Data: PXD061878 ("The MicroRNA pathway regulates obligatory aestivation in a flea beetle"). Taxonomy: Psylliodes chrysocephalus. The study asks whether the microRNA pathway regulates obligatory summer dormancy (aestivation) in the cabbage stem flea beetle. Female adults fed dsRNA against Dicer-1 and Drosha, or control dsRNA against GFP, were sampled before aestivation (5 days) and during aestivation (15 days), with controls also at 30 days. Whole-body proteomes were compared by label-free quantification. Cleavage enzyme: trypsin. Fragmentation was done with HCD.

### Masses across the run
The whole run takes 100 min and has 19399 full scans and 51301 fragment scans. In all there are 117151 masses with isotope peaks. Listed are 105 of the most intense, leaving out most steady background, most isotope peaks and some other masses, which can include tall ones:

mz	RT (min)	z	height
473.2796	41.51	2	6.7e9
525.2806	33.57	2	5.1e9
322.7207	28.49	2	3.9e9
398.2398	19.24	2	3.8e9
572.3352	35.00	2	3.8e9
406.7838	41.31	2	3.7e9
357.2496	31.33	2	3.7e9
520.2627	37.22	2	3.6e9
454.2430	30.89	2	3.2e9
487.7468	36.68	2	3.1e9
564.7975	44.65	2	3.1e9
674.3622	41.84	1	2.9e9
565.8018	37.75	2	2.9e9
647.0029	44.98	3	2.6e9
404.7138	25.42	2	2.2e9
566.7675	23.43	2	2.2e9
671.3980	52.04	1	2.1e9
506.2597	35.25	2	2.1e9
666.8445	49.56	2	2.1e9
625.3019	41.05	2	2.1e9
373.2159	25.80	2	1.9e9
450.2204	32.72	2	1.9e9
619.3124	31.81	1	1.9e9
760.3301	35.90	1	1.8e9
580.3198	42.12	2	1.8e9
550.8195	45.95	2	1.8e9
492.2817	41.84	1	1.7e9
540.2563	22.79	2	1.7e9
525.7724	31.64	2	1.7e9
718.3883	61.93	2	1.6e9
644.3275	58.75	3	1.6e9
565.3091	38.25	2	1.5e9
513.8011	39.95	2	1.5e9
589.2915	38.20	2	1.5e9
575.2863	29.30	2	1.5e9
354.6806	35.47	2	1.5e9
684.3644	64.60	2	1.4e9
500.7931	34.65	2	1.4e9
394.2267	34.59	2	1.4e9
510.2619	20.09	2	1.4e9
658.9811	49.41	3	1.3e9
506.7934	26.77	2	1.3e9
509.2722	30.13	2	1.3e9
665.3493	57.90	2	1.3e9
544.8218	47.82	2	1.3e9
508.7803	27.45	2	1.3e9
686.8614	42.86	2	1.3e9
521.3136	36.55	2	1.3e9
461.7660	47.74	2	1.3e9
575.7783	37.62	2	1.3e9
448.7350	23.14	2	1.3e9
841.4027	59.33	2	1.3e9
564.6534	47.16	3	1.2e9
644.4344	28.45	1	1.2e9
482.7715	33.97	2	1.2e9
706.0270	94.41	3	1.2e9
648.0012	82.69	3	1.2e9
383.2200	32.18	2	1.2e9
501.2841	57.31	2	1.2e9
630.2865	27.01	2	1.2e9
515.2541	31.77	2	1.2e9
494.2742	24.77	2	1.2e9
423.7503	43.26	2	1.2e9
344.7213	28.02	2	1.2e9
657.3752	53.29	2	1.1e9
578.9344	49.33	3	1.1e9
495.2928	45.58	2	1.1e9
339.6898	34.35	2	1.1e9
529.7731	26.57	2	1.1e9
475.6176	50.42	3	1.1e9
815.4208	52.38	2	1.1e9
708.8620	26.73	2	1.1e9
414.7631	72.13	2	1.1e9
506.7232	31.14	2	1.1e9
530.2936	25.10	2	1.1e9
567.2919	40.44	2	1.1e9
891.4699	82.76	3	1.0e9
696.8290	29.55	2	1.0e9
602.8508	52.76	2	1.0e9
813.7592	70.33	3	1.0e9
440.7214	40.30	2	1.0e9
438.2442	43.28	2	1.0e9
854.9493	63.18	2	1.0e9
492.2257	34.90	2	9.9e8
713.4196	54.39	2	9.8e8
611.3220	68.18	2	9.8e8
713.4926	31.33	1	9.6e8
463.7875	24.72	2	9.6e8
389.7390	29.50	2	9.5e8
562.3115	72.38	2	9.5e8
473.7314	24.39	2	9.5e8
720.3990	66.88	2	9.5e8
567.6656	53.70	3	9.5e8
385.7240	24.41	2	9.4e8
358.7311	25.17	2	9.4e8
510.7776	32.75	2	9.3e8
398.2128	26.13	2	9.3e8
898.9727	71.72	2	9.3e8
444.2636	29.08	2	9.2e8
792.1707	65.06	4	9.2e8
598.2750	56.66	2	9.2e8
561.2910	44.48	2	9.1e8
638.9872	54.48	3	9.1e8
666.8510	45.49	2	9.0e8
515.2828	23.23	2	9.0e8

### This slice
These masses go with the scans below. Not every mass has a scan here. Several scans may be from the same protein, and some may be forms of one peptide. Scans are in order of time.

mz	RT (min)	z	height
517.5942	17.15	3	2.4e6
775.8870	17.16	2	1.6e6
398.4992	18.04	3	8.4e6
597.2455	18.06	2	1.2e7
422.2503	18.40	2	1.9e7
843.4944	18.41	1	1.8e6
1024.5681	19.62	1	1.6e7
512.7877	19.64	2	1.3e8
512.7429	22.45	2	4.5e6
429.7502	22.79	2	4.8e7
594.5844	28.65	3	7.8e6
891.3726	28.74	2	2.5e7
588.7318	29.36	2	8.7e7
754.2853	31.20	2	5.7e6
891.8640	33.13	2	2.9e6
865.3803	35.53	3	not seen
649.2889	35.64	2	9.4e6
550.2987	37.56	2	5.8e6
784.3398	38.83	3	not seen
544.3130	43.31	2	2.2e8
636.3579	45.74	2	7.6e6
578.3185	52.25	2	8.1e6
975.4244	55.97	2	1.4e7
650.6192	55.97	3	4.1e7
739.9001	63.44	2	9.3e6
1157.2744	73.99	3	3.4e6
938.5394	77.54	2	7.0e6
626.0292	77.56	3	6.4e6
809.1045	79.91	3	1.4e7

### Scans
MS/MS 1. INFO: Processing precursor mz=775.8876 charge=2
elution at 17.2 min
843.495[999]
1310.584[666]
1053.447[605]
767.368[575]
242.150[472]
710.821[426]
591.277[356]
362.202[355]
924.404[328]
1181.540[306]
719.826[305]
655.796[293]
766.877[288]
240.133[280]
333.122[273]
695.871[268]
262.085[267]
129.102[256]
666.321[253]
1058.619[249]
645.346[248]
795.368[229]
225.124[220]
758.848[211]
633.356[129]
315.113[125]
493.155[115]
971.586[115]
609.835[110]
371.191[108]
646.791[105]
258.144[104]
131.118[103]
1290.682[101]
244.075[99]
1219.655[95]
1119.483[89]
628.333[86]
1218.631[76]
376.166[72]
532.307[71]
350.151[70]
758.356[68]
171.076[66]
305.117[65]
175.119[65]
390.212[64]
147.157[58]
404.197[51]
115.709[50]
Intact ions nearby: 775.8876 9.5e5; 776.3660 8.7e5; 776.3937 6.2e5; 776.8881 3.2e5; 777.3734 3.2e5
Annotated peaks: [(843.495, "y9"), (767.368, "prec-NH3 2+"), (362.202, "y4"), (766.877, "prec-H2O 2+"), (333.122, "b3"), (695.871, "y14 2+"), (262.085, "b2"), (129.102, "y1-H2O"), (1058.619, "y11"), (645.346, "y13 2+"), (633.356, "y7"), (315.113, "b3-H2O"), (493.155, "b4"), (971.586, "y10"), (609.835, "y12 2+"), (244.075, "b2-H2O"), (376.166, "internal C(+57.02)SK"), (532.307, "y6")]
Assignment: C(+57.02)TAC(+57.02)SKPITGIGGTK, 99%
From: Four and a half LIM domains protein 2 (PSYICH_LOCUS9701, A0A9P0GF47)
Probably mixed in: IQEKEEEFENTR (2+), giving y1 175.119, b2 242.150, b3 371.191, y3 390.212, b5 628.333, y5 666.321, y6 795.368, y7 924.404, y8 1053.447, y9 1181.540, y10 1310.584

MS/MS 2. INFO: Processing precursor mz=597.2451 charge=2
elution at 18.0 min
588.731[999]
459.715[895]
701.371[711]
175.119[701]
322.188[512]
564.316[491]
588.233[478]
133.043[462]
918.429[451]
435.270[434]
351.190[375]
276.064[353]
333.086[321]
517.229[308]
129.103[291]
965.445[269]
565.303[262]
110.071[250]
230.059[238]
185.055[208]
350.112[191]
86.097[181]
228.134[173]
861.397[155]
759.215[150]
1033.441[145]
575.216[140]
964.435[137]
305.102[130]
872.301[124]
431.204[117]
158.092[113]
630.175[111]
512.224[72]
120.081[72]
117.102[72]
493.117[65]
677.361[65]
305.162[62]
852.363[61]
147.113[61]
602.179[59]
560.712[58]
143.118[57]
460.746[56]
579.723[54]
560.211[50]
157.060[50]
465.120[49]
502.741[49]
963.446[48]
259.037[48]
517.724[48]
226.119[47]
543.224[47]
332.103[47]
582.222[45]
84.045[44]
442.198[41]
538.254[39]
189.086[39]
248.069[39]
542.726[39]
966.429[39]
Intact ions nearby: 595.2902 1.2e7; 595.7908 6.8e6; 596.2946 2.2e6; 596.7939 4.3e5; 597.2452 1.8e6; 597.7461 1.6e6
Annotated peaks: [(588.731, "prec-NH3 2+"), (459.715, "y7 2+"), (701.371, "y5"), (175.119, "y1"), (322.188, "y2"), (564.316, "y4"), (588.233, "prec-H2O 2+"), (133.043, "a1"), (918.429, "y7"), (435.270, "y3"), (351.190, "y5 2+"), (276.064, "b2"), (333.086, "b3"), (517.229, "y8 2+"), (110.071, "imm. H"), (86.097, "imm. L/I"), (861.397, "y6"), (759.215, "b6"), (1033.441, "y8"), (872.301, "b7"), (431.204, "y6 2+"), (158.092, "y1-NH3"), (630.175, "b5"), (120.081, "imm. F"), (493.117, "b4"), (305.162, "y2-NH3"), (602.179, "a5"), (465.120, "a4"), (84.045, "imm. E-H2O"), (248.069, "a2")]
Assignment: C(+57.02)DGC(+57.02)HEIFR, 99%
From: Four and a half LIM domains protein 2 (PSYICH_LOCUS9701, A0A9P0GF47)

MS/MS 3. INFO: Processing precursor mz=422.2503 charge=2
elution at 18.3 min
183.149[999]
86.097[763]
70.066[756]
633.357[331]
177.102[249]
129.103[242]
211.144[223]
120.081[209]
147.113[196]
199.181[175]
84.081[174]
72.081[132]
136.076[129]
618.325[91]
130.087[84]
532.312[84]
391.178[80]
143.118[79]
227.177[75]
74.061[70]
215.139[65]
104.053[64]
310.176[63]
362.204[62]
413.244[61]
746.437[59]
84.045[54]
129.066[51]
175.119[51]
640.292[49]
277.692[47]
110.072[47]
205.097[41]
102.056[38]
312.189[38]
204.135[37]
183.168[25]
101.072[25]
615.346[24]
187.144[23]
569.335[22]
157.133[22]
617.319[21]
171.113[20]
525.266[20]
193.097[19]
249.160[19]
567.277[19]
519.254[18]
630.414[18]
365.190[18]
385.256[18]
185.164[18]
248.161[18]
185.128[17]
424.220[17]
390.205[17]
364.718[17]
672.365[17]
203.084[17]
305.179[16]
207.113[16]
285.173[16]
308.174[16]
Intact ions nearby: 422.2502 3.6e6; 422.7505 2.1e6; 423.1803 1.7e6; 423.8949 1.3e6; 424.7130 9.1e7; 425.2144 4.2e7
Compared with scan 1, this peptide measures about 707.27 Da lighter. Recurring here: scan 1's y4, y6 and y7.
Annotated peaks: [(183.149, "a2"), (86.097, "imm. L/I"), (70.066, "imm. P"), (633.357, "y7"), (129.103, "y1-H2O"), (211.144, "b2"), (147.113, "y1"), (84.081, "imm. K-NH3"), (130.087, "y1-NH3"), (532.312, "y6"), (143.118, "internal GI-CO"), (74.061, "imm. T"), (215.139, "internal IT"), (362.204, "y4"), (413.244, "prec-H2O 2+"), (746.437, "y8"), (312.189, "b3"), (615.346, "y7-H2O"), (187.144, "internal IT-CO"), (171.113, "internal GI"), (248.161, "y2"), (364.718, "y8-H2O 2+"), (305.179, "y3"), (308.174, "y7-H2O 2+")]
Assignment: PITGIGGTK, 99%
From: Four and a half LIM domains protein 2 (PSYICH_LOCUS9701, A0A9P0GF47)

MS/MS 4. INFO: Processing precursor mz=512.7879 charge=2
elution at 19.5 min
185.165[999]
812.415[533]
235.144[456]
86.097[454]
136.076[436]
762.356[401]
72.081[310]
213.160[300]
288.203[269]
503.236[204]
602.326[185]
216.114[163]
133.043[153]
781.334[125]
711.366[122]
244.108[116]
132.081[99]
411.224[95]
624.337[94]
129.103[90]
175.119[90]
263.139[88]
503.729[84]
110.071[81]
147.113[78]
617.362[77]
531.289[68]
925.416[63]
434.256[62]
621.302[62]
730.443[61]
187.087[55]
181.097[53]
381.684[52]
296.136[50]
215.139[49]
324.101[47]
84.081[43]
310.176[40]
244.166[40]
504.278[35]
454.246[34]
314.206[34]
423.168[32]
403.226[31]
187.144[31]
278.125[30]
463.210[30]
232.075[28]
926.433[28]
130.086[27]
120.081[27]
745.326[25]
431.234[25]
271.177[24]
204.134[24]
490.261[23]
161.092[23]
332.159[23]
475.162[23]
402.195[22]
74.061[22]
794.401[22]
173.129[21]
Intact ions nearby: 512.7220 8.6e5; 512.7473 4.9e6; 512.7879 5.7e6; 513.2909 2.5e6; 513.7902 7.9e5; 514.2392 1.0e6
Annotated peaks: [(185.165, "a2"), (812.415, "y8"), (86.097, "imm. L/I"), (136.076, "imm. Y"), (72.081, "imm. V"), (213.160, "b2"), (711.366, "y7"), (411.224, "y3"), (624.337, "y6"), (129.103, "y1-H2O"), (147.113, "y1"), (215.139, "internal IT"), (84.081, "imm. K-NH3"), (310.176, "y2"), (504.278, "prec-NH3 2+"), (454.246, "y9-H2O 2+"), (314.206, "b3"), (187.144, "internal IT-CO"), (130.086, "y1-NH3"), (74.061, "imm. T"), (794.401, "y8-H2O")]
Assignment: VITSGGVTYK, 99%
From: Four and a half LIM domains protein 2 (PSYICH_LOCUS9701, A0A9P0GF47)
Probably mixed in: VYC(+57.02)AQDLR (2+), giving y1 175.119, b2 263.139, y2 288.203, b3 423.168, y4 531.289, y5 602.326, y6 762.356, y7 925.416

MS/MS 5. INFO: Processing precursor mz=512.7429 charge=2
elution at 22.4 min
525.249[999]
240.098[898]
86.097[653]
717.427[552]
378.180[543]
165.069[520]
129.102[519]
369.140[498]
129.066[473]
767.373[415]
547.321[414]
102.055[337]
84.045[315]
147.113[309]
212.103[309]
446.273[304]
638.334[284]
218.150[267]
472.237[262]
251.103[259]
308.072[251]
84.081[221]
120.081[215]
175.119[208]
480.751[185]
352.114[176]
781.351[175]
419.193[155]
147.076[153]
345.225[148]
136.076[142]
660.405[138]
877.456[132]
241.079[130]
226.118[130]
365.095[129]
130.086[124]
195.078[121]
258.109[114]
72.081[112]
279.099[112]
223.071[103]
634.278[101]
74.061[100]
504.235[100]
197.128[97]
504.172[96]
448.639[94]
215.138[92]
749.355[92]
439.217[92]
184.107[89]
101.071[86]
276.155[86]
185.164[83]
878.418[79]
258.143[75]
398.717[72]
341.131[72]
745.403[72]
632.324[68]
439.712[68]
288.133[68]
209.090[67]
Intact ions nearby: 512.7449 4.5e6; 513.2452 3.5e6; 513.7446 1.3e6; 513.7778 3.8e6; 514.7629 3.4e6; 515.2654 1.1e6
Annotated peaks: [(525.249, "y4"), (240.098, "b2-H2O"), (86.097, "imm. L/I"), (378.180, "y3"), (129.102, "y1-H2O"), (369.140, "b3-H2O"), (767.373, "y6"), (102.055, "a1"), (84.045, "imm. E-H2O"), (147.113, "y1"), (638.334, "y5"), (218.150, "y2"), (84.081, "imm. K-NH3"), (120.081, "imm. F"), (241.079, "b2-NH3"), (130.086, "y1-NH3"), (258.109, "b2"), (439.217, "y7-H2O 2+"), (101.071, "imm. Q")]
Assignment: EQEIFC(+57.02)AK, 99%
From: Four and a half LIM domains protein 2 (PSYICH_LOCUS9701, A0A9P0GF47)

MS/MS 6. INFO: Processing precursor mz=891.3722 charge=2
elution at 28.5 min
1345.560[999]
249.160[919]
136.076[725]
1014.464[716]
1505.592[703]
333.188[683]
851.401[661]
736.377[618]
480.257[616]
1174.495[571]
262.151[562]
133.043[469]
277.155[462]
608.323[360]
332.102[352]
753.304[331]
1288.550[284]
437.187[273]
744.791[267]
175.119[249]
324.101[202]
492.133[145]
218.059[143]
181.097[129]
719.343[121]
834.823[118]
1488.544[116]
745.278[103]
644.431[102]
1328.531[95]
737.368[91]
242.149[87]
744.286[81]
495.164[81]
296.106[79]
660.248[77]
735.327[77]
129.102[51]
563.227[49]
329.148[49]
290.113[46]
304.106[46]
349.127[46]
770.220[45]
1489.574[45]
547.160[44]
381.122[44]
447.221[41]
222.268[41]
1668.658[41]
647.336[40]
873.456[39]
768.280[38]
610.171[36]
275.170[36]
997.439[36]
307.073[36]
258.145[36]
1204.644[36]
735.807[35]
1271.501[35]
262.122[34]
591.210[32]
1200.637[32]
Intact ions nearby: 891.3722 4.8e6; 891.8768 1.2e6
Annotated peaks: [(1345.560, "y11"), (249.160, "a2"), (136.076, "imm. Y"), (1014.464, "y8"), (1505.592, "y12"), (333.188, "y3"), (851.401, "y7"), (736.377, "y6"), (480.257, "y4"), (1174.495, "y9"), (262.151, "y2"), (133.043, "imm. C(cam)"), (277.155, "b2"), (332.102, "internal C(+57.02)GN"), (753.304, "y12 2+"), (1288.550, "y10"), (437.187, "b3"), (744.791, "y12-NH3 2+"), (175.119, "y1"), (324.101, "internal YC(+57.02)"), (492.133, "internal C(+57.02)GNC(+57.02)"), (218.059, "internal C(+57.02)G"), (719.343, "y6-NH3"), (834.823, "y13 2+"), (1328.531, "y11-NH3"), (495.164, "internal YC(+57.02)GN"), (296.106, "internal YC(+57.02)-CO"), (381.122, "internal YC(+57.02)G"), (1668.658, "y13"), (768.280, "b6"), (997.439, "y8-NH3"), (1271.501, "y10-NH3")]
Assignment: IYC(+57.02)GNC(+57.02)YDQQFASR, 99%
From: Four and a half LIM domains protein 2 (PSYICH_LOCUS9701, A0A9P0GF47)

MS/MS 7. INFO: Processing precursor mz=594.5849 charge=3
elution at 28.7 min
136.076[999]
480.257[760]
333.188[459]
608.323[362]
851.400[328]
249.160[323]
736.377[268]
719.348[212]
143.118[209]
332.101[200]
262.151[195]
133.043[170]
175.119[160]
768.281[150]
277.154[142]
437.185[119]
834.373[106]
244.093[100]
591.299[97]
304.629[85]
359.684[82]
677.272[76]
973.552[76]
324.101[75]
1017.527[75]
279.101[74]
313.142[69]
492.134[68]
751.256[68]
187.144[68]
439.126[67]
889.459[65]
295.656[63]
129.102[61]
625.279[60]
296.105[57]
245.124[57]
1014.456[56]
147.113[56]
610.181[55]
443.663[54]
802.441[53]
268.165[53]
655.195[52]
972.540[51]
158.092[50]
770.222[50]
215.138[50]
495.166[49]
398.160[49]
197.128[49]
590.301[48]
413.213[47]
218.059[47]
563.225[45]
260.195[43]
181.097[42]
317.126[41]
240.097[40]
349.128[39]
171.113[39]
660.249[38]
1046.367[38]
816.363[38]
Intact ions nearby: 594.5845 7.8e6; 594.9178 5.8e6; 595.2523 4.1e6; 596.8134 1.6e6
The same neutral mass as scan 6, in a different charge state and at about the same time. Shared peaks include that scan's b6, y1, y2, y3, y4, y6, y7 and y8.
Annotated peaks: [(136.076, "imm. Y"), (480.257, "y4"), (333.188, "y3"), (851.400, "y7"), (249.160, "a2"), (736.377, "y6"), (719.348, "y6-NH3"), (332.101, "internal C(+57.02)GN"), (262.151, "y2"), (133.043, "imm. C(cam)"), (175.119, "y1"), (768.281, "b6"), (277.154, "b2"), (437.185, "b3"), (834.373, "y7-NH3"), (244.093, "internal DQ"), (359.684, "y6-H2O 2+"), (324.101, "internal YC(+57.02)"), (492.134, "internal C(+57.02)GNC(+57.02)"), (751.256, "b6-NH3"), (439.126, "internal C(+57.02)YD"), (295.656, "y5-H2O 2+"), (296.105, "internal YC(+57.02)-CO"), (245.124, "y2-NH3"), (1014.456, "y8"), (158.092, "y1-NH3"), (495.166, "internal YC(+57.02)GN"), (590.301, "y5-H2O"), (218.059, "internal C(+57.02)G"), (1046.367, "b8")]
Assignment: IYC(+57.02)GNC(+57.02)YDQQFASR, 99%
From: Four and a half LIM domains protein 2 (PSYICH_LOCUS9701, A0A9P0GF47)

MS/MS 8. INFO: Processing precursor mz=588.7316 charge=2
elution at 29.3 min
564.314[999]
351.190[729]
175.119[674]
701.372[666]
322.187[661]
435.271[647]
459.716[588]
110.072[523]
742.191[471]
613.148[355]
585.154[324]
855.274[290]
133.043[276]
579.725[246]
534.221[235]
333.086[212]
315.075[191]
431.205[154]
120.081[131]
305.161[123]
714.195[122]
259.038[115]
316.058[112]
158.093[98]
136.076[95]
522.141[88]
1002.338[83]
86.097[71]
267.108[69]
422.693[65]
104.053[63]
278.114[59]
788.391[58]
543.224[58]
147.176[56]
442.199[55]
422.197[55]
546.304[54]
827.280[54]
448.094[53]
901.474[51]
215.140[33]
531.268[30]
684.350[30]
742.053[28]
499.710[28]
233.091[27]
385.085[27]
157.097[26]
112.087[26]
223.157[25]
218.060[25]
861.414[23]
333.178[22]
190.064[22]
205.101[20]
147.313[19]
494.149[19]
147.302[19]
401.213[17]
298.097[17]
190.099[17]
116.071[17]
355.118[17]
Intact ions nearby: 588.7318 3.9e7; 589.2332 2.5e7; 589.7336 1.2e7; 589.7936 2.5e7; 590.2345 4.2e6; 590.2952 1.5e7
Against scan 2, the neutral mass is about 17.03 Da lighter. Recurring here: scan 2's y1, y2, y3, y4, y5, y5 2+, y6 2+ and y7 2+. Moved by the same mass: scan 2's b2 to 259.038, b3 to 316.058, b5 to 613.148, b6 to 742.191, b7 to 855.274.
Annotated peaks: [(564.314, "y4"), (351.190, "y5 2+"), (175.119, "y1"), (701.372, "y5"), (322.187, "y2"), (435.271, "y3"), (459.716, "y7 2+"), (110.072, "imm. H"), (742.191, "b6"), (613.148, "b5"), (585.154, "a5"), (855.274, "b7"), (133.043, "imm. C(cam)"), (579.725, "prec-H2O 2+"), (333.086, "internal DGC(+57.02)"), (431.205, "y6 2+"), (120.081, "imm. F"), (305.161, "y2-NH3"), (714.195, "a6"), (259.038, "b2"), (316.058, "b3"), (158.093, "y1-NH3"), (1002.338, "b8"), (86.097, "imm. L/I"), (267.108, "internal HE"), (422.693, "y6-NH3 2+"), (422.197, "y6-H2O 2+"), (546.304, "y4-H2O"), (827.280, "a7"), (684.350, "y5-NH3"), (112.087, "imm. R-NH3"), (218.060, "internal GC(+57.02)"), (190.064, "internal GC(+57.02)-CO"), (298.097, "internal C(+57.02)H"), (355.118, "internal GC(+57.02)H")]
Assignment: C(+39.99)DGC(+57.02)HEIFR, 75%
From: Four and a half LIM domains protein 2 (PSYICH_LOCUS9701, A0A9P0GF47), if the peptide is right

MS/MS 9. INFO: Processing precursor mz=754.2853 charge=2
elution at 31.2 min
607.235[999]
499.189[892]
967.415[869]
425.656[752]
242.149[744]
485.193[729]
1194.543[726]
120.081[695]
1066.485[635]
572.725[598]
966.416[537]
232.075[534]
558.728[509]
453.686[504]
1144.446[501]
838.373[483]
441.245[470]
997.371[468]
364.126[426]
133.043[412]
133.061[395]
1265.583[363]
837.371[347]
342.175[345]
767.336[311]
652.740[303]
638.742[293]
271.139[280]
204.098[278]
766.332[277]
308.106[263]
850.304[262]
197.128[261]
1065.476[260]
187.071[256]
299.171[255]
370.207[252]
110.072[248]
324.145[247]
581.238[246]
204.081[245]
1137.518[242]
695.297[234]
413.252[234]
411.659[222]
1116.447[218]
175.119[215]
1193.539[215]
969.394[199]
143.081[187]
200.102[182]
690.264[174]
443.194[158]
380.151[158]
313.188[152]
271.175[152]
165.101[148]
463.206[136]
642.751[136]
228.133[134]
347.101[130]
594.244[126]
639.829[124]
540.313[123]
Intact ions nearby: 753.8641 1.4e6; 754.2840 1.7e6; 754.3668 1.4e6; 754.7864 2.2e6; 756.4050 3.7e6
Annotated peaks: [(499.189, "b7 2+"), (425.656, "b6 2+"), (120.081, "imm. F"), (572.725, "b8 2+"), (1144.446, "b8"), (997.371, "b7"), (364.126, "y3"), (133.043, "imm. C(cam)"), (133.061, "y1"), (652.740, "b9 2+"), (204.098, "y2"), (850.304, "b6"), (187.071, "y2-NH3"), (110.072, "imm. H"), (324.145, "b2"), (1116.447, "a8"), (690.264, "b5"), (443.194, "b3-H2O"), (347.101, "y3-NH3")]
Assignment: HWHNDC(+57.02)FFC(+57.02)AN, 99%
From: Four and a half LIM domains protein 2 (PSYICH_LOCUS9701, A0A9P0GF47)

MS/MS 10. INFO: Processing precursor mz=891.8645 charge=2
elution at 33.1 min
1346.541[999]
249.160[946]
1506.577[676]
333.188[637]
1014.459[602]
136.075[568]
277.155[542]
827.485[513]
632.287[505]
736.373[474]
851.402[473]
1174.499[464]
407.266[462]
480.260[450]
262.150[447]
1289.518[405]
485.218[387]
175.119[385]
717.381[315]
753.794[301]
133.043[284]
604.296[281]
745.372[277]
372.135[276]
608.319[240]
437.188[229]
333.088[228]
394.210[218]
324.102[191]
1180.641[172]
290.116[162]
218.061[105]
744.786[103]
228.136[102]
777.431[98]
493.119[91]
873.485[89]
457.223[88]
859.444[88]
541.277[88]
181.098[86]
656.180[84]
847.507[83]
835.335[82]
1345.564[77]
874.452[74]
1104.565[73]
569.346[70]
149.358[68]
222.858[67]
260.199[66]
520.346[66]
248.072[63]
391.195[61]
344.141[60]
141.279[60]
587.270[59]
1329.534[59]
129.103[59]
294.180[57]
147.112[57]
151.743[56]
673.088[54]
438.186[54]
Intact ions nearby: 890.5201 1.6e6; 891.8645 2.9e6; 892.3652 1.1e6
Relative to scan 7, the neutral mass is about 0.98 Da heavier. Recurring here: that scan's b3, y1, y2, y3, y4, y6, y7 and y8.
Annotated peaks: [(1346.541, "y11"), (249.160, "a2"), (1506.577, "y12"), (333.188, "y3"), (1014.459, "y8"), (136.075, "imm. Y"), (277.155, "b2"), (736.373, "y6"), (851.402, "y7"), (1174.499, "y9"), (480.260, "y4"), (262.150, "y2"), (1289.518, "y10"), (175.119, "y1"), (753.794, "y12 2+"), (133.043, "imm. C(cam)"), (608.319, "y5"), (437.188, "b3"), (333.088, "internal C(+57.02)GN(+0.98)"), (324.102, "internal YC(+57.02)"), (218.061, "internal C(+57.02)G"), (744.786, "y12-H2O 2+"), (493.119, "internal C(+57.02)GN(+0.98)C(+57.02)"), (835.335, "y13 2+"), (1329.534, "y11-NH3")]
Assignment: IYC(+57.02)GN(+0.98)C(+57.02)YDQQFASR, 99%
From: Four and a half LIM domains protein 2 (PSYICH_LOCUS9701, A0A9P0GF47)

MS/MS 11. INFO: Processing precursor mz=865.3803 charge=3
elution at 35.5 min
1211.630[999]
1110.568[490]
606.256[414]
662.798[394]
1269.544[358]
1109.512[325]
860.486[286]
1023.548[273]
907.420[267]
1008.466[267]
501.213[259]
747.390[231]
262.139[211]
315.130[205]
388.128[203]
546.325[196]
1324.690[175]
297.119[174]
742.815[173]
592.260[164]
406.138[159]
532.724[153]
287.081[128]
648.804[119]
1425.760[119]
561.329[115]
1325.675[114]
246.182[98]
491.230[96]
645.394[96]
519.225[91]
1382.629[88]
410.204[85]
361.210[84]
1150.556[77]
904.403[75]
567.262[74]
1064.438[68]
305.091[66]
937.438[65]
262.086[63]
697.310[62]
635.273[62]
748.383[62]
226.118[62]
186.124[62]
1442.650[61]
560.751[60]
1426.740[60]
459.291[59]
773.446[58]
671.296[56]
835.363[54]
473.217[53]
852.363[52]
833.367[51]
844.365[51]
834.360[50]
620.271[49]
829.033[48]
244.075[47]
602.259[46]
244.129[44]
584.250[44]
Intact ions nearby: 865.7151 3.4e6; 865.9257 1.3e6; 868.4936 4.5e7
Annotated peaks: [(606.256, "b9 2+"), (662.798, "b10 2+"), (1269.544, "y11"), (1109.512, "y10"), (907.420, "y8"), (1008.466, "y9"), (747.390, "y7"), (262.139, "y2"), (742.815, "b11 2+"), (532.724, "b8 2+"), (561.329, "y5"), (1382.629, "y12"), (361.210, "y3"), (904.403, "b7"), (567.262, "b4"), (1064.438, "b8"), (635.273, "y11 2+"), (226.118, "b2-H2O"), (833.367, "b6"), (244.129, "b2")]
Assignment: DKHWHEAC(+57.02)FLC(+57.02)TTC(+57.02)GESLVDK selected as M+1, 99%
From: Four and a half LIM domains protein 2 (PSYICH_LOCUS9701, A0A9P0GF47)

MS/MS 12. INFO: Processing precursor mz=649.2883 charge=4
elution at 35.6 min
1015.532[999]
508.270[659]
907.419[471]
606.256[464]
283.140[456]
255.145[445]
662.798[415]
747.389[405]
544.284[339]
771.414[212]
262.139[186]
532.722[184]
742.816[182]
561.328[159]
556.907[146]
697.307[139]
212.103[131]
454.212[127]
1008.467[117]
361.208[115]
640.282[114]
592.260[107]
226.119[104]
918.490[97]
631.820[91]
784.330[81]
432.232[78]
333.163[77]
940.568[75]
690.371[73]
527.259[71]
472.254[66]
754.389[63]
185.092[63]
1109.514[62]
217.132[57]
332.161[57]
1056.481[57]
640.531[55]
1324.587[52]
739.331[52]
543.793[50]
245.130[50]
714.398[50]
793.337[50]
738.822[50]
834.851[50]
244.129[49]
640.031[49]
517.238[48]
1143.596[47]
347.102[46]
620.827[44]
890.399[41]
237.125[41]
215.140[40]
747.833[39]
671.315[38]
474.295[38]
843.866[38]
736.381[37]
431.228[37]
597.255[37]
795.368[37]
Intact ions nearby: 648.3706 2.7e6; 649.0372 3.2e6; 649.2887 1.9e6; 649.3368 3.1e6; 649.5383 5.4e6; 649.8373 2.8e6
Annotated peaks: [(907.419, "y8"), (606.256, "b9 2+"), (662.798, "b10 2+"), (747.389, "y7"), (262.139, "y2"), (532.722, "b8 2+"), (742.816, "b11 2+"), (561.328, "y5"), (454.212, "y8 2+"), (1008.467, "y9"), (361.208, "y3"), (226.119, "b2-H2O"), (784.330, "b12-H2O 2+"), (690.371, "y6"), (1109.514, "y10"), (1324.587, "b10"), (793.337, "b12 2+"), (834.851, "b13-H2O 2+"), (244.129, "b2"), (347.102, "internal C(+57.02)GE"), (890.399, "y8-NH3"), (474.295, "y4"), (843.866, "b13 2+"), (597.255, "b9-H2O 2+")]
Assignment: DKHWHEAC(+57.02)FLC(+57.02)TTC(+57.02)GESLVDK selected as M+1, 99%
From: Four and a half LIM domains protein 2 (PSYICH_LOCUS9701, A0A9P0GF47)

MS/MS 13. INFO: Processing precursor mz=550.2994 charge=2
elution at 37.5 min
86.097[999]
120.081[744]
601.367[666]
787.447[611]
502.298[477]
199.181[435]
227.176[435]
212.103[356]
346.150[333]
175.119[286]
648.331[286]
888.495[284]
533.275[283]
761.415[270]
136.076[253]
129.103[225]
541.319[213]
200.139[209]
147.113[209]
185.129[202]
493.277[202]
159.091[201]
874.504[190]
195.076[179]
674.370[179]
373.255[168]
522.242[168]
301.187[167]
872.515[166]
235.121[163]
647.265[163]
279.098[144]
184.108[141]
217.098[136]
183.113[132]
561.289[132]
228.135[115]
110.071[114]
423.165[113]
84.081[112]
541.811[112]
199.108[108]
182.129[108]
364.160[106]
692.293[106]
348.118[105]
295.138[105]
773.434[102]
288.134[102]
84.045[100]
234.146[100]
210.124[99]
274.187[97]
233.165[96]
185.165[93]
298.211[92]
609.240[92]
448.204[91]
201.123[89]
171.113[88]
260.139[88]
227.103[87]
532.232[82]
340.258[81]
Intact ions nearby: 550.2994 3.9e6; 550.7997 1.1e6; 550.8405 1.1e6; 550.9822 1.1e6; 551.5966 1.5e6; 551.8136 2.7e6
Annotated peaks: [(601.367, "y5"), (787.447, "y6"), (502.298, "y4"), (212.103, "b2"), (175.119, "y1"), (888.495, "y7"), (493.277, "y8 2+"), (159.091, "imm. W"), (195.076, "b2-NH3"), (373.255, "y3"), (301.187, "y5 2+"), (184.108, "a2"), (295.138, "b3-H2O"), (84.045, "imm. E-H2O"), (274.187, "y2")]
Assignment: NPTWVEVVR, 99%
From: Indole-3-acetaldehyde oxidase (PSYICH_LOCUS11867, A0A9P0GDF5)

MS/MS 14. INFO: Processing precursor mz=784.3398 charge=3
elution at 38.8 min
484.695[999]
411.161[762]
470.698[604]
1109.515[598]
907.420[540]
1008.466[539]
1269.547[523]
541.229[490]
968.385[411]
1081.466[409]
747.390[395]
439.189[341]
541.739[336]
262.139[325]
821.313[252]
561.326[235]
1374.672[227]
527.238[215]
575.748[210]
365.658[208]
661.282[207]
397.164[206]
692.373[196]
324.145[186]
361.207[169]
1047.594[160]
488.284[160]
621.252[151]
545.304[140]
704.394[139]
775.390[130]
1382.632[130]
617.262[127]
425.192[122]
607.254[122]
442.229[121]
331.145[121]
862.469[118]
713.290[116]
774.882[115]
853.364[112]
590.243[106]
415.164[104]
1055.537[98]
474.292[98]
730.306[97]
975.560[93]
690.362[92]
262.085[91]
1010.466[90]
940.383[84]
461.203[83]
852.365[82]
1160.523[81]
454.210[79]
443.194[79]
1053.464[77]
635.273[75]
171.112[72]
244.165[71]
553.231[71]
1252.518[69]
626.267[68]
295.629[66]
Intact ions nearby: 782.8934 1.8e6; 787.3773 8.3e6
Annotated peaks: [(484.695, "b7 2+"), (411.161, "b6 2+"), (1109.515, "y10"), (907.420, "y8"), (1008.466, "y9"), (1269.547, "y11"), (541.229, "b8 2+"), (968.385, "b7"), (1081.466, "b8"), (747.390, "y7"), (262.139, "y2"), (821.313, "b6"), (561.326, "y5"), (661.282, "b5"), (324.145, "b2"), (361.207, "y3"), (621.252, "b9 2+"), (1382.632, "y12"), (331.145, "b5 2+"), (713.290, "b11-H2O 2+"), (590.243, "b4"), (474.292, "y4"), (690.362, "y6"), (262.085, "internal C(+57.02)T"), (940.383, "a7"), (461.203, "b3"), (454.210, "y8 2+"), (443.194, "b3-H2O"), (1053.464, "a8"), (635.273, "y11 2+"), (1252.518, "y11-NH3"), (626.267, "y11-H2O 2+"), (295.629, "b4 2+")]
Assignment: HWHEAC(+57.02)FLC(+57.02)TTC(+57.02)GESLVDK selected as M+1, 99%
From: Four and a half LIM domains protein 2 (PSYICH_LOCUS9701, A0A9P0GF47)

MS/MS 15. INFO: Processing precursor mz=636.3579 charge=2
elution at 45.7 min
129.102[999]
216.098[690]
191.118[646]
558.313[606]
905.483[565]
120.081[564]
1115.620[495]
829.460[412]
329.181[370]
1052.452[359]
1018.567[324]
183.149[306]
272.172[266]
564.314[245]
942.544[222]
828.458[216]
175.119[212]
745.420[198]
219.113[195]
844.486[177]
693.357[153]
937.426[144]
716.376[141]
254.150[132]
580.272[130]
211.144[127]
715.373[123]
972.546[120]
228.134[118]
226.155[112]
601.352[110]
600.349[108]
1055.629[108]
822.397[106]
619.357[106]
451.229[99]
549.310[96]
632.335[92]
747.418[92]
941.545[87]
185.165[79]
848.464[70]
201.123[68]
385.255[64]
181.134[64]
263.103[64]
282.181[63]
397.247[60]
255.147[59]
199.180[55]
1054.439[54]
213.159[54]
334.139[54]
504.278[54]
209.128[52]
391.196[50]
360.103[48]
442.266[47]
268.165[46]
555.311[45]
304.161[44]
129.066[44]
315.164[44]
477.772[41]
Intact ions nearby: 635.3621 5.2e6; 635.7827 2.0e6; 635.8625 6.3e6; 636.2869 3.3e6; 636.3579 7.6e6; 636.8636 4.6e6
Annotated peaks: [(129.102, "a1"), (216.098, "internal QS"), (558.313, "y10 2+"), (905.483, "y8"), (120.081, "imm. F"), (1115.620, "y10"), (1018.567, "y9"), (183.149, "internal PI-CO"), (272.172, "y2"), (175.119, "y1"), (254.150, "b2"), (211.144, "internal PI"), (226.155, "a2"), (619.357, "y5"), (549.310, "y10-H2O 2+"), (747.418, "y6"), (848.464, "y7"), (385.255, "y3"), (255.147, "y2-NH3"), (268.165, "internal PIG")]
Assignment: (+57.02)-VPIGTQSFIPR, 85%
From: Four and a half LIM domains protein 2 (PSYICH_LOCUS9701, A0A9P0GF47)

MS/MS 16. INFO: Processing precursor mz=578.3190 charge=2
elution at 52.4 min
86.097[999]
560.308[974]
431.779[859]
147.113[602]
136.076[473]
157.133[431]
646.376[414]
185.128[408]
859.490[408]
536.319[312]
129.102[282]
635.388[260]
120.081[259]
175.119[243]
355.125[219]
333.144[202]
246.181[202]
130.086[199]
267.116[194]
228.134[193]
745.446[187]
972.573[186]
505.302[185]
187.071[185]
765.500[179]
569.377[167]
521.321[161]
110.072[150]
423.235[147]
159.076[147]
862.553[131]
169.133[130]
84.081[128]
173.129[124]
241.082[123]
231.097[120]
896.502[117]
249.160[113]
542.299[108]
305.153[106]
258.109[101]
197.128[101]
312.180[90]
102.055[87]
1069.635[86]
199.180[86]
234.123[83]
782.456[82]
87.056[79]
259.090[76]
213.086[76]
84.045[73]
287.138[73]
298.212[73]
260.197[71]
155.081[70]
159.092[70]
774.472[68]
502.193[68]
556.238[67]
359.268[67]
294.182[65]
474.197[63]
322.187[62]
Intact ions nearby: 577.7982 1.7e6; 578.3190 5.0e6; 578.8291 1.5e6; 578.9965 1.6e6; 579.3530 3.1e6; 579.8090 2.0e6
Annotated peaks: [(86.097, "imm. L/I"), (536.319, "y4"), (635.388, "y5"), (120.081, "imm. F"), (175.119, "y1"), (423.235, "y3"), (84.081, "imm. K-NH3"), (896.502, "y7"), (102.055, "imm. E"), (782.456, "y6"), (87.056, "imm. N"), (84.045, "imm. E-H2O"), (322.187, "y2")]
Assignment: KENFVLTFR selected as M+2, 80%; alternatively KEN(+0.98)FVLTFR selected as M+1, 10%
Either deamidation, or the instrument picked a heavier isotope.
From: Indole-3-acetaldehyde oxidase (PSYICH_LOCUS11867, A0A9P0GDF5)

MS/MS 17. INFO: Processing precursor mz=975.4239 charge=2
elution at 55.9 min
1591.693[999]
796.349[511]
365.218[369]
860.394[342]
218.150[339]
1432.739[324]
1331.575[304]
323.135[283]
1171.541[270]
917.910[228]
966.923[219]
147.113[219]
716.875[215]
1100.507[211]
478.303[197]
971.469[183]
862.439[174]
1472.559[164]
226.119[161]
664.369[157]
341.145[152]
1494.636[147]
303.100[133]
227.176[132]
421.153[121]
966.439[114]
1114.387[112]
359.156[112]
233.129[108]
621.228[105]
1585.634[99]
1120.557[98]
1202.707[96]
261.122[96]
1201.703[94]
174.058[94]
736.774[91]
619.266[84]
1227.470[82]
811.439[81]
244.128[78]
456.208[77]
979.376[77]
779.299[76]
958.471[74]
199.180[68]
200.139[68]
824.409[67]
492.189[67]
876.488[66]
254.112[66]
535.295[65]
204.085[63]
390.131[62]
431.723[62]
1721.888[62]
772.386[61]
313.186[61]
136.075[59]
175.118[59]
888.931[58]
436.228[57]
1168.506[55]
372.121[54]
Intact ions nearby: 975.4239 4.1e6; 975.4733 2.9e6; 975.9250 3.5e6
Annotated peaks: [(1591.693, "y13"), (796.349, "y13 2+"), (365.218, "y3"), (860.394, "y14 2+"), (218.150, "y2"), (1331.575, "y11"), (1171.541, "y10"), (917.910, "y15 2+"), (966.923, "prec-NH3 2+"), (147.113, "y1"), (1100.507, "y9"), (478.303, "y4"), (971.469, "y8"), (1472.559, "b12"), (664.369, "y6"), (341.145, "b3-H2O"), (1494.636, "y12"), (421.153, "internal PYC(+57.02)"), (359.156, "b3"), (233.129, "internal PY-CO"), (1585.634, "b13"), (261.122, "internal PY"), (736.774, "b12 2+"), (619.266, "b5"), (811.439, "y7"), (244.128, "internal DK"), (456.208, "b4"), (979.376, "b8"), (779.299, "b6"), (200.139, "y2-H2O"), (492.189, "internal PYC(+57.02)A"), (136.075, "imm. Y")]
Assignment: DDKPYC(+57.02)AEC(+57.02)FGELFAK, 99%
From: Four and a half LIM domains protein 2 (PSYICH_LOCUS9701, A0A9P0GF47)

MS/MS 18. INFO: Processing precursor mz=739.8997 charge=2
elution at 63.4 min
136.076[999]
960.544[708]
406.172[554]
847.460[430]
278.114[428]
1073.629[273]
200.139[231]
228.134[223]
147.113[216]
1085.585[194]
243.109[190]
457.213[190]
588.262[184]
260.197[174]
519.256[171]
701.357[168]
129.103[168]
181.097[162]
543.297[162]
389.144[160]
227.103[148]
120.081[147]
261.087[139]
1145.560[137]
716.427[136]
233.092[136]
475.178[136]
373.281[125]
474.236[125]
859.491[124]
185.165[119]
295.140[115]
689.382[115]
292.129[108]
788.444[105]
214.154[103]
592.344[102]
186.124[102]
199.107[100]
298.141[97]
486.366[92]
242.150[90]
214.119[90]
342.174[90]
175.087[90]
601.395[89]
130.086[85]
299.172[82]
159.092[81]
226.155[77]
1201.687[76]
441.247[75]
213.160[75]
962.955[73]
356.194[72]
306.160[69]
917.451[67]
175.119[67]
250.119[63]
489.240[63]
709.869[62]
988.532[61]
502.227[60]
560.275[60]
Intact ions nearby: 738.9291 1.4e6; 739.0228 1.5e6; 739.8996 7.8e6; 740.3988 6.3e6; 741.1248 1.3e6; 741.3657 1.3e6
Annotated peaks: [(136.076, "imm. Y"), (960.544, "y8"), (406.172, "b3"), (847.460, "y7"), (278.114, "b2"), (1073.629, "y9"), (147.113, "y1"), (243.109, "internal NQ"), (260.197, "y2"), (519.256, "b4"), (129.103, "y1-H2O"), (389.144, "b3-NH3"), (261.087, "b2-NH3"), (373.281, "y3"), (214.154, "internal QI-CO"), (592.344, "y10-H2O 2+"), (486.366, "y4"), (242.150, "internal QI"), (601.395, "y5"), (130.086, "y1-NH3"), (1201.687, "y10"), (356.194, "internal NQI"), (250.119, "a2"), (502.227, "b4-NH3")]
Assignment: YNQIIMDDIILK, 99%
From: UDP-glucuronosyltransferase (PSYICH_LOCUS963, A0A9P0G785)

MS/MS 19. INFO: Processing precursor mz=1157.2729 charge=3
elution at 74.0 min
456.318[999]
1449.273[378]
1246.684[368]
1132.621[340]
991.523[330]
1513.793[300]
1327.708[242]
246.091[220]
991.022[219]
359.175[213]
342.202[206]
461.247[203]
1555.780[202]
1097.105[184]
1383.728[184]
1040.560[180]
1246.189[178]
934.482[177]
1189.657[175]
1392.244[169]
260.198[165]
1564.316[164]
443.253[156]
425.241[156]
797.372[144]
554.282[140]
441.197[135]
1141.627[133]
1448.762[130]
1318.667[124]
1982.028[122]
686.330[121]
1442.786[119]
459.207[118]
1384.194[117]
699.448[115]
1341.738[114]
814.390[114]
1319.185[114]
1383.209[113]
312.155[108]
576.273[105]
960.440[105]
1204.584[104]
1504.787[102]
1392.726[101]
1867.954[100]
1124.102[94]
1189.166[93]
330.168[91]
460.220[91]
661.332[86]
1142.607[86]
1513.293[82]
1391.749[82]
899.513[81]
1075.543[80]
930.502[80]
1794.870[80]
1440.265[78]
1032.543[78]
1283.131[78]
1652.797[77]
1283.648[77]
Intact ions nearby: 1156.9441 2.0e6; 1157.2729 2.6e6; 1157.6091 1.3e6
Annotated peaks: [(456.318, "y4"), (1449.273, "y27 2+ M+1"), (1246.684, "y24 2+ M+1"), (1132.621, "y22 2+"), (991.523, "y19 2+ M+1"), (1513.793, "y28 2+ M+1"), (1327.708, "y25 2+"), (991.022, "y19 2+"), (342.202, "b3"), (1097.105, "y21 2+"), (1040.560, "y20 2+"), (1246.189, "y24 2+"), (934.482, "y18 2+"), (1392.244, "y26 2+ M+1"), (260.198, "y2"), (443.253, "b4"), (425.241, "b4-H2O"), (797.372, "b7-NH3"), (554.282, "b5-H2O"), (1141.627, "y11"), (1448.762, "y27 2+"), (686.330, "b6"), (1442.786, "y14"), (459.207, "internal DLTE"), (699.448, "y7"), (1341.738, "y13"), (814.390, "b7"), (1319.185, "y25-NH3 2+"), (1383.209, "y26-NH3 2+"), (312.155, "internal DLT-H2O"), (960.440, "b8-NH3"), (1204.584, "b10"), (1504.787, "y28-NH3 2+"), (1867.954, "y18"), (1124.102, "y22-NH3 2+"), (1189.166, "y23 2+"), (330.168, "internal DLT"), (1513.293, "y28 2+"), (1391.749, "y26 2+"), (899.513, "y9"), (1440.265, "y27-NH3 2+")]
Assignment: IDLTENQYNIALVLSNSHTSLNQAEGSVPVIK selected as M+2, 99%
From: UDP-glucuronosyltransferase (PSYICH_LOCUS963, A0A9P0G785)

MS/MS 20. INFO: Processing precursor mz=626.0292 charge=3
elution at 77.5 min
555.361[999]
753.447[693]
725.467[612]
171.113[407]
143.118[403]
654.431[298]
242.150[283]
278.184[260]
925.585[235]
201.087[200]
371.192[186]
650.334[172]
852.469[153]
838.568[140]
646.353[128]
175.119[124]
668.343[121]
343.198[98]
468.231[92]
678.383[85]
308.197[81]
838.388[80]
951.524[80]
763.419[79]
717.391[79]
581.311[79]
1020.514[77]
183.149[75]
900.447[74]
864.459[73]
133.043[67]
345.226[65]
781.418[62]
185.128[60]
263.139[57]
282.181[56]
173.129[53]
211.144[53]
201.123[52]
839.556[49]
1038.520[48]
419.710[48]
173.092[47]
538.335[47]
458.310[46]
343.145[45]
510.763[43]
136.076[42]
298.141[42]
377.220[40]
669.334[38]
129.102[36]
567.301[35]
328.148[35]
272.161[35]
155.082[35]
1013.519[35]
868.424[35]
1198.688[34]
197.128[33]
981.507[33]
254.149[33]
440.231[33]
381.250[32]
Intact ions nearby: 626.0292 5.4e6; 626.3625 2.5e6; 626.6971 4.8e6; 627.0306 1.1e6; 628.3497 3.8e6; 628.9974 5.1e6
Annotated peaks: [(555.361, "y5"), (753.447, "y14 2+"), (725.467, "y7"), (171.113, "b2"), (143.118, "a2"), (654.431, "y6"), (242.150, "b3"), (278.184, "y5 2+"), (925.585, "y9"), (201.087, "internal AE"), (371.192, "b4"), (175.119, "y1"), (668.343, "internal PPLC(+57.02)LS"), (343.198, "a4"), (468.231, "internal PPLC(+57.02)"), (678.383, "b7"), (308.197, "internal PPL"), (581.311, "internal PPLC(+57.02)L"), (1020.514, "b10-H2O"), (133.043, "imm. C(cam)"), (345.226, "y3"), (185.128, "internal IA"), (282.181, "internal PLA"), (173.129, "internal LS-CO"), (201.123, "internal LS"), (1038.520, "b10"), (173.092, "internal AE-CO"), (538.335, "y5-NH3"), (458.310, "y4"), (298.141, "internal AEP"), (272.161, "internal SIA"), (1198.688, "y11"), (197.128, "internal VP"), (254.149, "internal SIA-H2O")]
Assignment: AVAEPPLC(+57.02)LSIAVPLAVR, 99%
From: Indole-3-acetaldehyde oxidase (PSYICH_LOCUS11867, A0A9P0GDF5)
Probably mixed in: LPGISETAMIFAGVDVTR (3+), giving b2 211.144, b4 381.250, y6 646.353, y7 717.391, y8 864.459, b9 900.447

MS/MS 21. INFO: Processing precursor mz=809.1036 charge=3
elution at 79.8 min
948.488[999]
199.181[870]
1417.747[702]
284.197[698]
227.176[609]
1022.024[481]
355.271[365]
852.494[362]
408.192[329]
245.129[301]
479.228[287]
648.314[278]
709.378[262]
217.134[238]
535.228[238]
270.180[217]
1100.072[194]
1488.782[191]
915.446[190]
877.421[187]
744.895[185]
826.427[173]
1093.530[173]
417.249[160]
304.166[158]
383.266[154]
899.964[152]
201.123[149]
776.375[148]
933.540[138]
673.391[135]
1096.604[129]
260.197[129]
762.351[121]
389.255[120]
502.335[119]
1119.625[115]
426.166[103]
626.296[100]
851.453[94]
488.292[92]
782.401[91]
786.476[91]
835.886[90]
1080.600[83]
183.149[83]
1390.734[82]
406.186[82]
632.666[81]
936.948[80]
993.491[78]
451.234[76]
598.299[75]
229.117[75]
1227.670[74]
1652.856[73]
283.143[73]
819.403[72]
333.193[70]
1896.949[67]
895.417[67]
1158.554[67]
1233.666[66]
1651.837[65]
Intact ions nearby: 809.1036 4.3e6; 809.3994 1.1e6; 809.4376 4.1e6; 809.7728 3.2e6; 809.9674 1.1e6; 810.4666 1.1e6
Annotated peaks: [(948.488, "y16 2+"), (199.181, "a2"), (1417.747, "y12"), (284.197, "b3"), (227.176, "b2"), (1022.024, "y17 2+"), (355.271, "y3-H2O"), (408.192, "internal PFY"), (245.129, "internal FP"), (479.228, "internal PFYA"), (709.378, "y12 2+"), (217.134, "internal FP-CO"), (535.228, "internal SHYF"), (270.180, "internal LGV"), (1100.072, "y19 2+"), (1488.782, "y13"), (744.895, "y13 2+"), (826.427, "y14 2+"), (417.249, "internal LGVF"), (304.166, "internal GVF"), (383.266, "b4"), (899.964, "y15 2+"), (933.540, "y8"), (673.391, "y6"), (1096.604, "y9"), (260.197, "y2"), (786.476, "y7"), (1233.666, "y10"), (1651.837, "y14")]
Assignment: ILGVFPFYAPSHYFLGNELLK, 99%
From: UDP-glucuronosyltransferase (PSYICH_LOCUS963, A0A9P0G785)
Probably mixed in: LIYFDLPGLAEPIR (2+), giving y8 852.494, y10 1080.600, y11 1227.670, y12 1390.734

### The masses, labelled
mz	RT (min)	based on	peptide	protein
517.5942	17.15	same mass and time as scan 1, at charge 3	C(+57.02)TAC(+57.02)SKPITGIGGTK	Four and a half LIM domains protein 2 (A0A9P0GF47)
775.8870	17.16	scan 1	C(+57.02)TAC(+57.02)SKPITGIGGTK	Four and a half LIM domains protein 2 (A0A9P0GF47)
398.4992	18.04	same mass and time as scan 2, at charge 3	C(+57.02)DGC(+57.02)HEIFR	Four and a half LIM domains protein 2 (A0A9P0GF47)
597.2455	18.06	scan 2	C(+57.02)DGC(+57.02)HEIFR	Four and a half LIM domains protein 2 (A0A9P0GF47)
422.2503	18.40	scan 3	PITGIGGTK	Four and a half LIM domains protein 2 (A0A9P0GF47)
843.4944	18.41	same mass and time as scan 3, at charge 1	PITGIGGTK	Four and a half LIM domains protein 2 (A0A9P0GF47)
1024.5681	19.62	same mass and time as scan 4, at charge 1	VITSGGVTYK	Four and a half LIM domains protein 2 (A0A9P0GF47)
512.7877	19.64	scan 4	VITSGGVTYK	Four and a half LIM domains protein 2 (A0A9P0GF47)
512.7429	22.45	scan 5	EQEIFC(+57.02)AK	Four and a half LIM domains protein 2 (A0A9P0GF47)
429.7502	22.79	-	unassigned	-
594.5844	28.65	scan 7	IYC(+57.02)GNC(+57.02)YDQQFASR	Four and a half LIM domains protein 2 (A0A9P0GF47)
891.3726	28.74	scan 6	IYC(+57.02)GNC(+57.02)YDQQFASR	Four and a half LIM domains protein 2 (A0A9P0GF47)
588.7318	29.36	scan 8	C(+39.99)DGC(+57.02)HEIFR (uncertain)	Four and a half LIM domains protein 2 (A0A9P0GF47), if the peptide is right
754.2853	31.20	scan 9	HWHNDC(+57.02)FFC(+57.02)AN	Four and a half LIM domains protein 2 (A0A9P0GF47)
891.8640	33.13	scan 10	IYC(+57.02)GN(+0.98)C(+57.02)YDQQFASR	Four and a half LIM domains protein 2 (A0A9P0GF47)
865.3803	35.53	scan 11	DKHWHEAC(+57.02)FLC(+57.02)TTC(+57.02)GESLVDK selected as M+1	Four and a half LIM domains protein 2 (A0A9P0GF47)
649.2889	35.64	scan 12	DKHWHEAC(+57.02)FLC(+57.02)TTC(+57.02)GESLVDK selected as M+1	Four and a half LIM domains protein 2 (A0A9P0GF47)
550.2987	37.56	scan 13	NPTWVEVVR	Indole-3-acetaldehyde oxidase (A0A9P0GDF5)
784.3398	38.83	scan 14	HWHEAC(+57.02)FLC(+57.02)TTC(+57.02)GESLVDK selected as M+1	Four and a half LIM domains protein 2 (A0A9P0GF47)
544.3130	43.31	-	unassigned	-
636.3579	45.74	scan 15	(+57.02)-VPIGTQSFIPR	Four and a half LIM domains protein 2 (A0A9P0GF47)
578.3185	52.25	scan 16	KENFVLTFR selected as M+2 (uncertain)	Indole-3-acetaldehyde oxidase (A0A9P0GDF5)
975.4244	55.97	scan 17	DDKPYC(+57.02)AEC(+57.02)FGELFAK	Four and a half LIM domains protein 2 (A0A9P0GF47)
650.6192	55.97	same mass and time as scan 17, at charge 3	DDKPYC(+57.02)AEC(+57.02)FGELFAK	Four and a half LIM domains protein 2 (A0A9P0GF47)
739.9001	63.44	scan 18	YNQIIMDDIILK	UDP-glucuronosyltransferase (A0A9P0G785)
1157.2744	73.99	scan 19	IDLTENQYNIALVLSNSHTSLNQAEGSVPVIK selected as M+2	UDP-glucuronosyltransferase (A0A9P0G785)
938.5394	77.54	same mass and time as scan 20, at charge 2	AVAEPPLC(+57.02)LSIAVPLAVR	Indole-3-acetaldehyde oxidase (A0A9P0GDF5)
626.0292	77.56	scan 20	AVAEPPLC(+57.02)LSIAVPLAVR	Indole-3-acetaldehyde oxidase (A0A9P0GDF5)
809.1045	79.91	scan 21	ILGVFPFYAPSHYFLGNELLK	UDP-glucuronosyltransferase (A0A9P0G785)

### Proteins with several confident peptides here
- Scans 1, 2, 3, 4, 5, 6, 7, 9, 10, 11, 12, 14, 15 and 17: 11 peptides of Four and a half LIM domains protein 2 (PSYICH_LOCUS9701, A0A9P0GF47). These scans cover residues 200-220, 229-251, 276-294, 310-319, 346-361, 363-377 and 385-395 of its 423 residues. Scan 8 may belong here too.
- Scans 13, 16 and 20: 3 peptides of Indole-3-acetaldehyde oxidase (PSYICH_LOCUS11867, A0A9P0GDF5). These scans cover residues 196-204, 1053-1061 and 1192-1209 of its 1252 residues.
- Scans 18, 19 and 21: 3 peptides of UDP-glucuronosyltransferase (PSYICH_LOCUS963, A0A9P0G785). These scans cover residues 26-46, 72-83 and 240-271 of its 530 residues.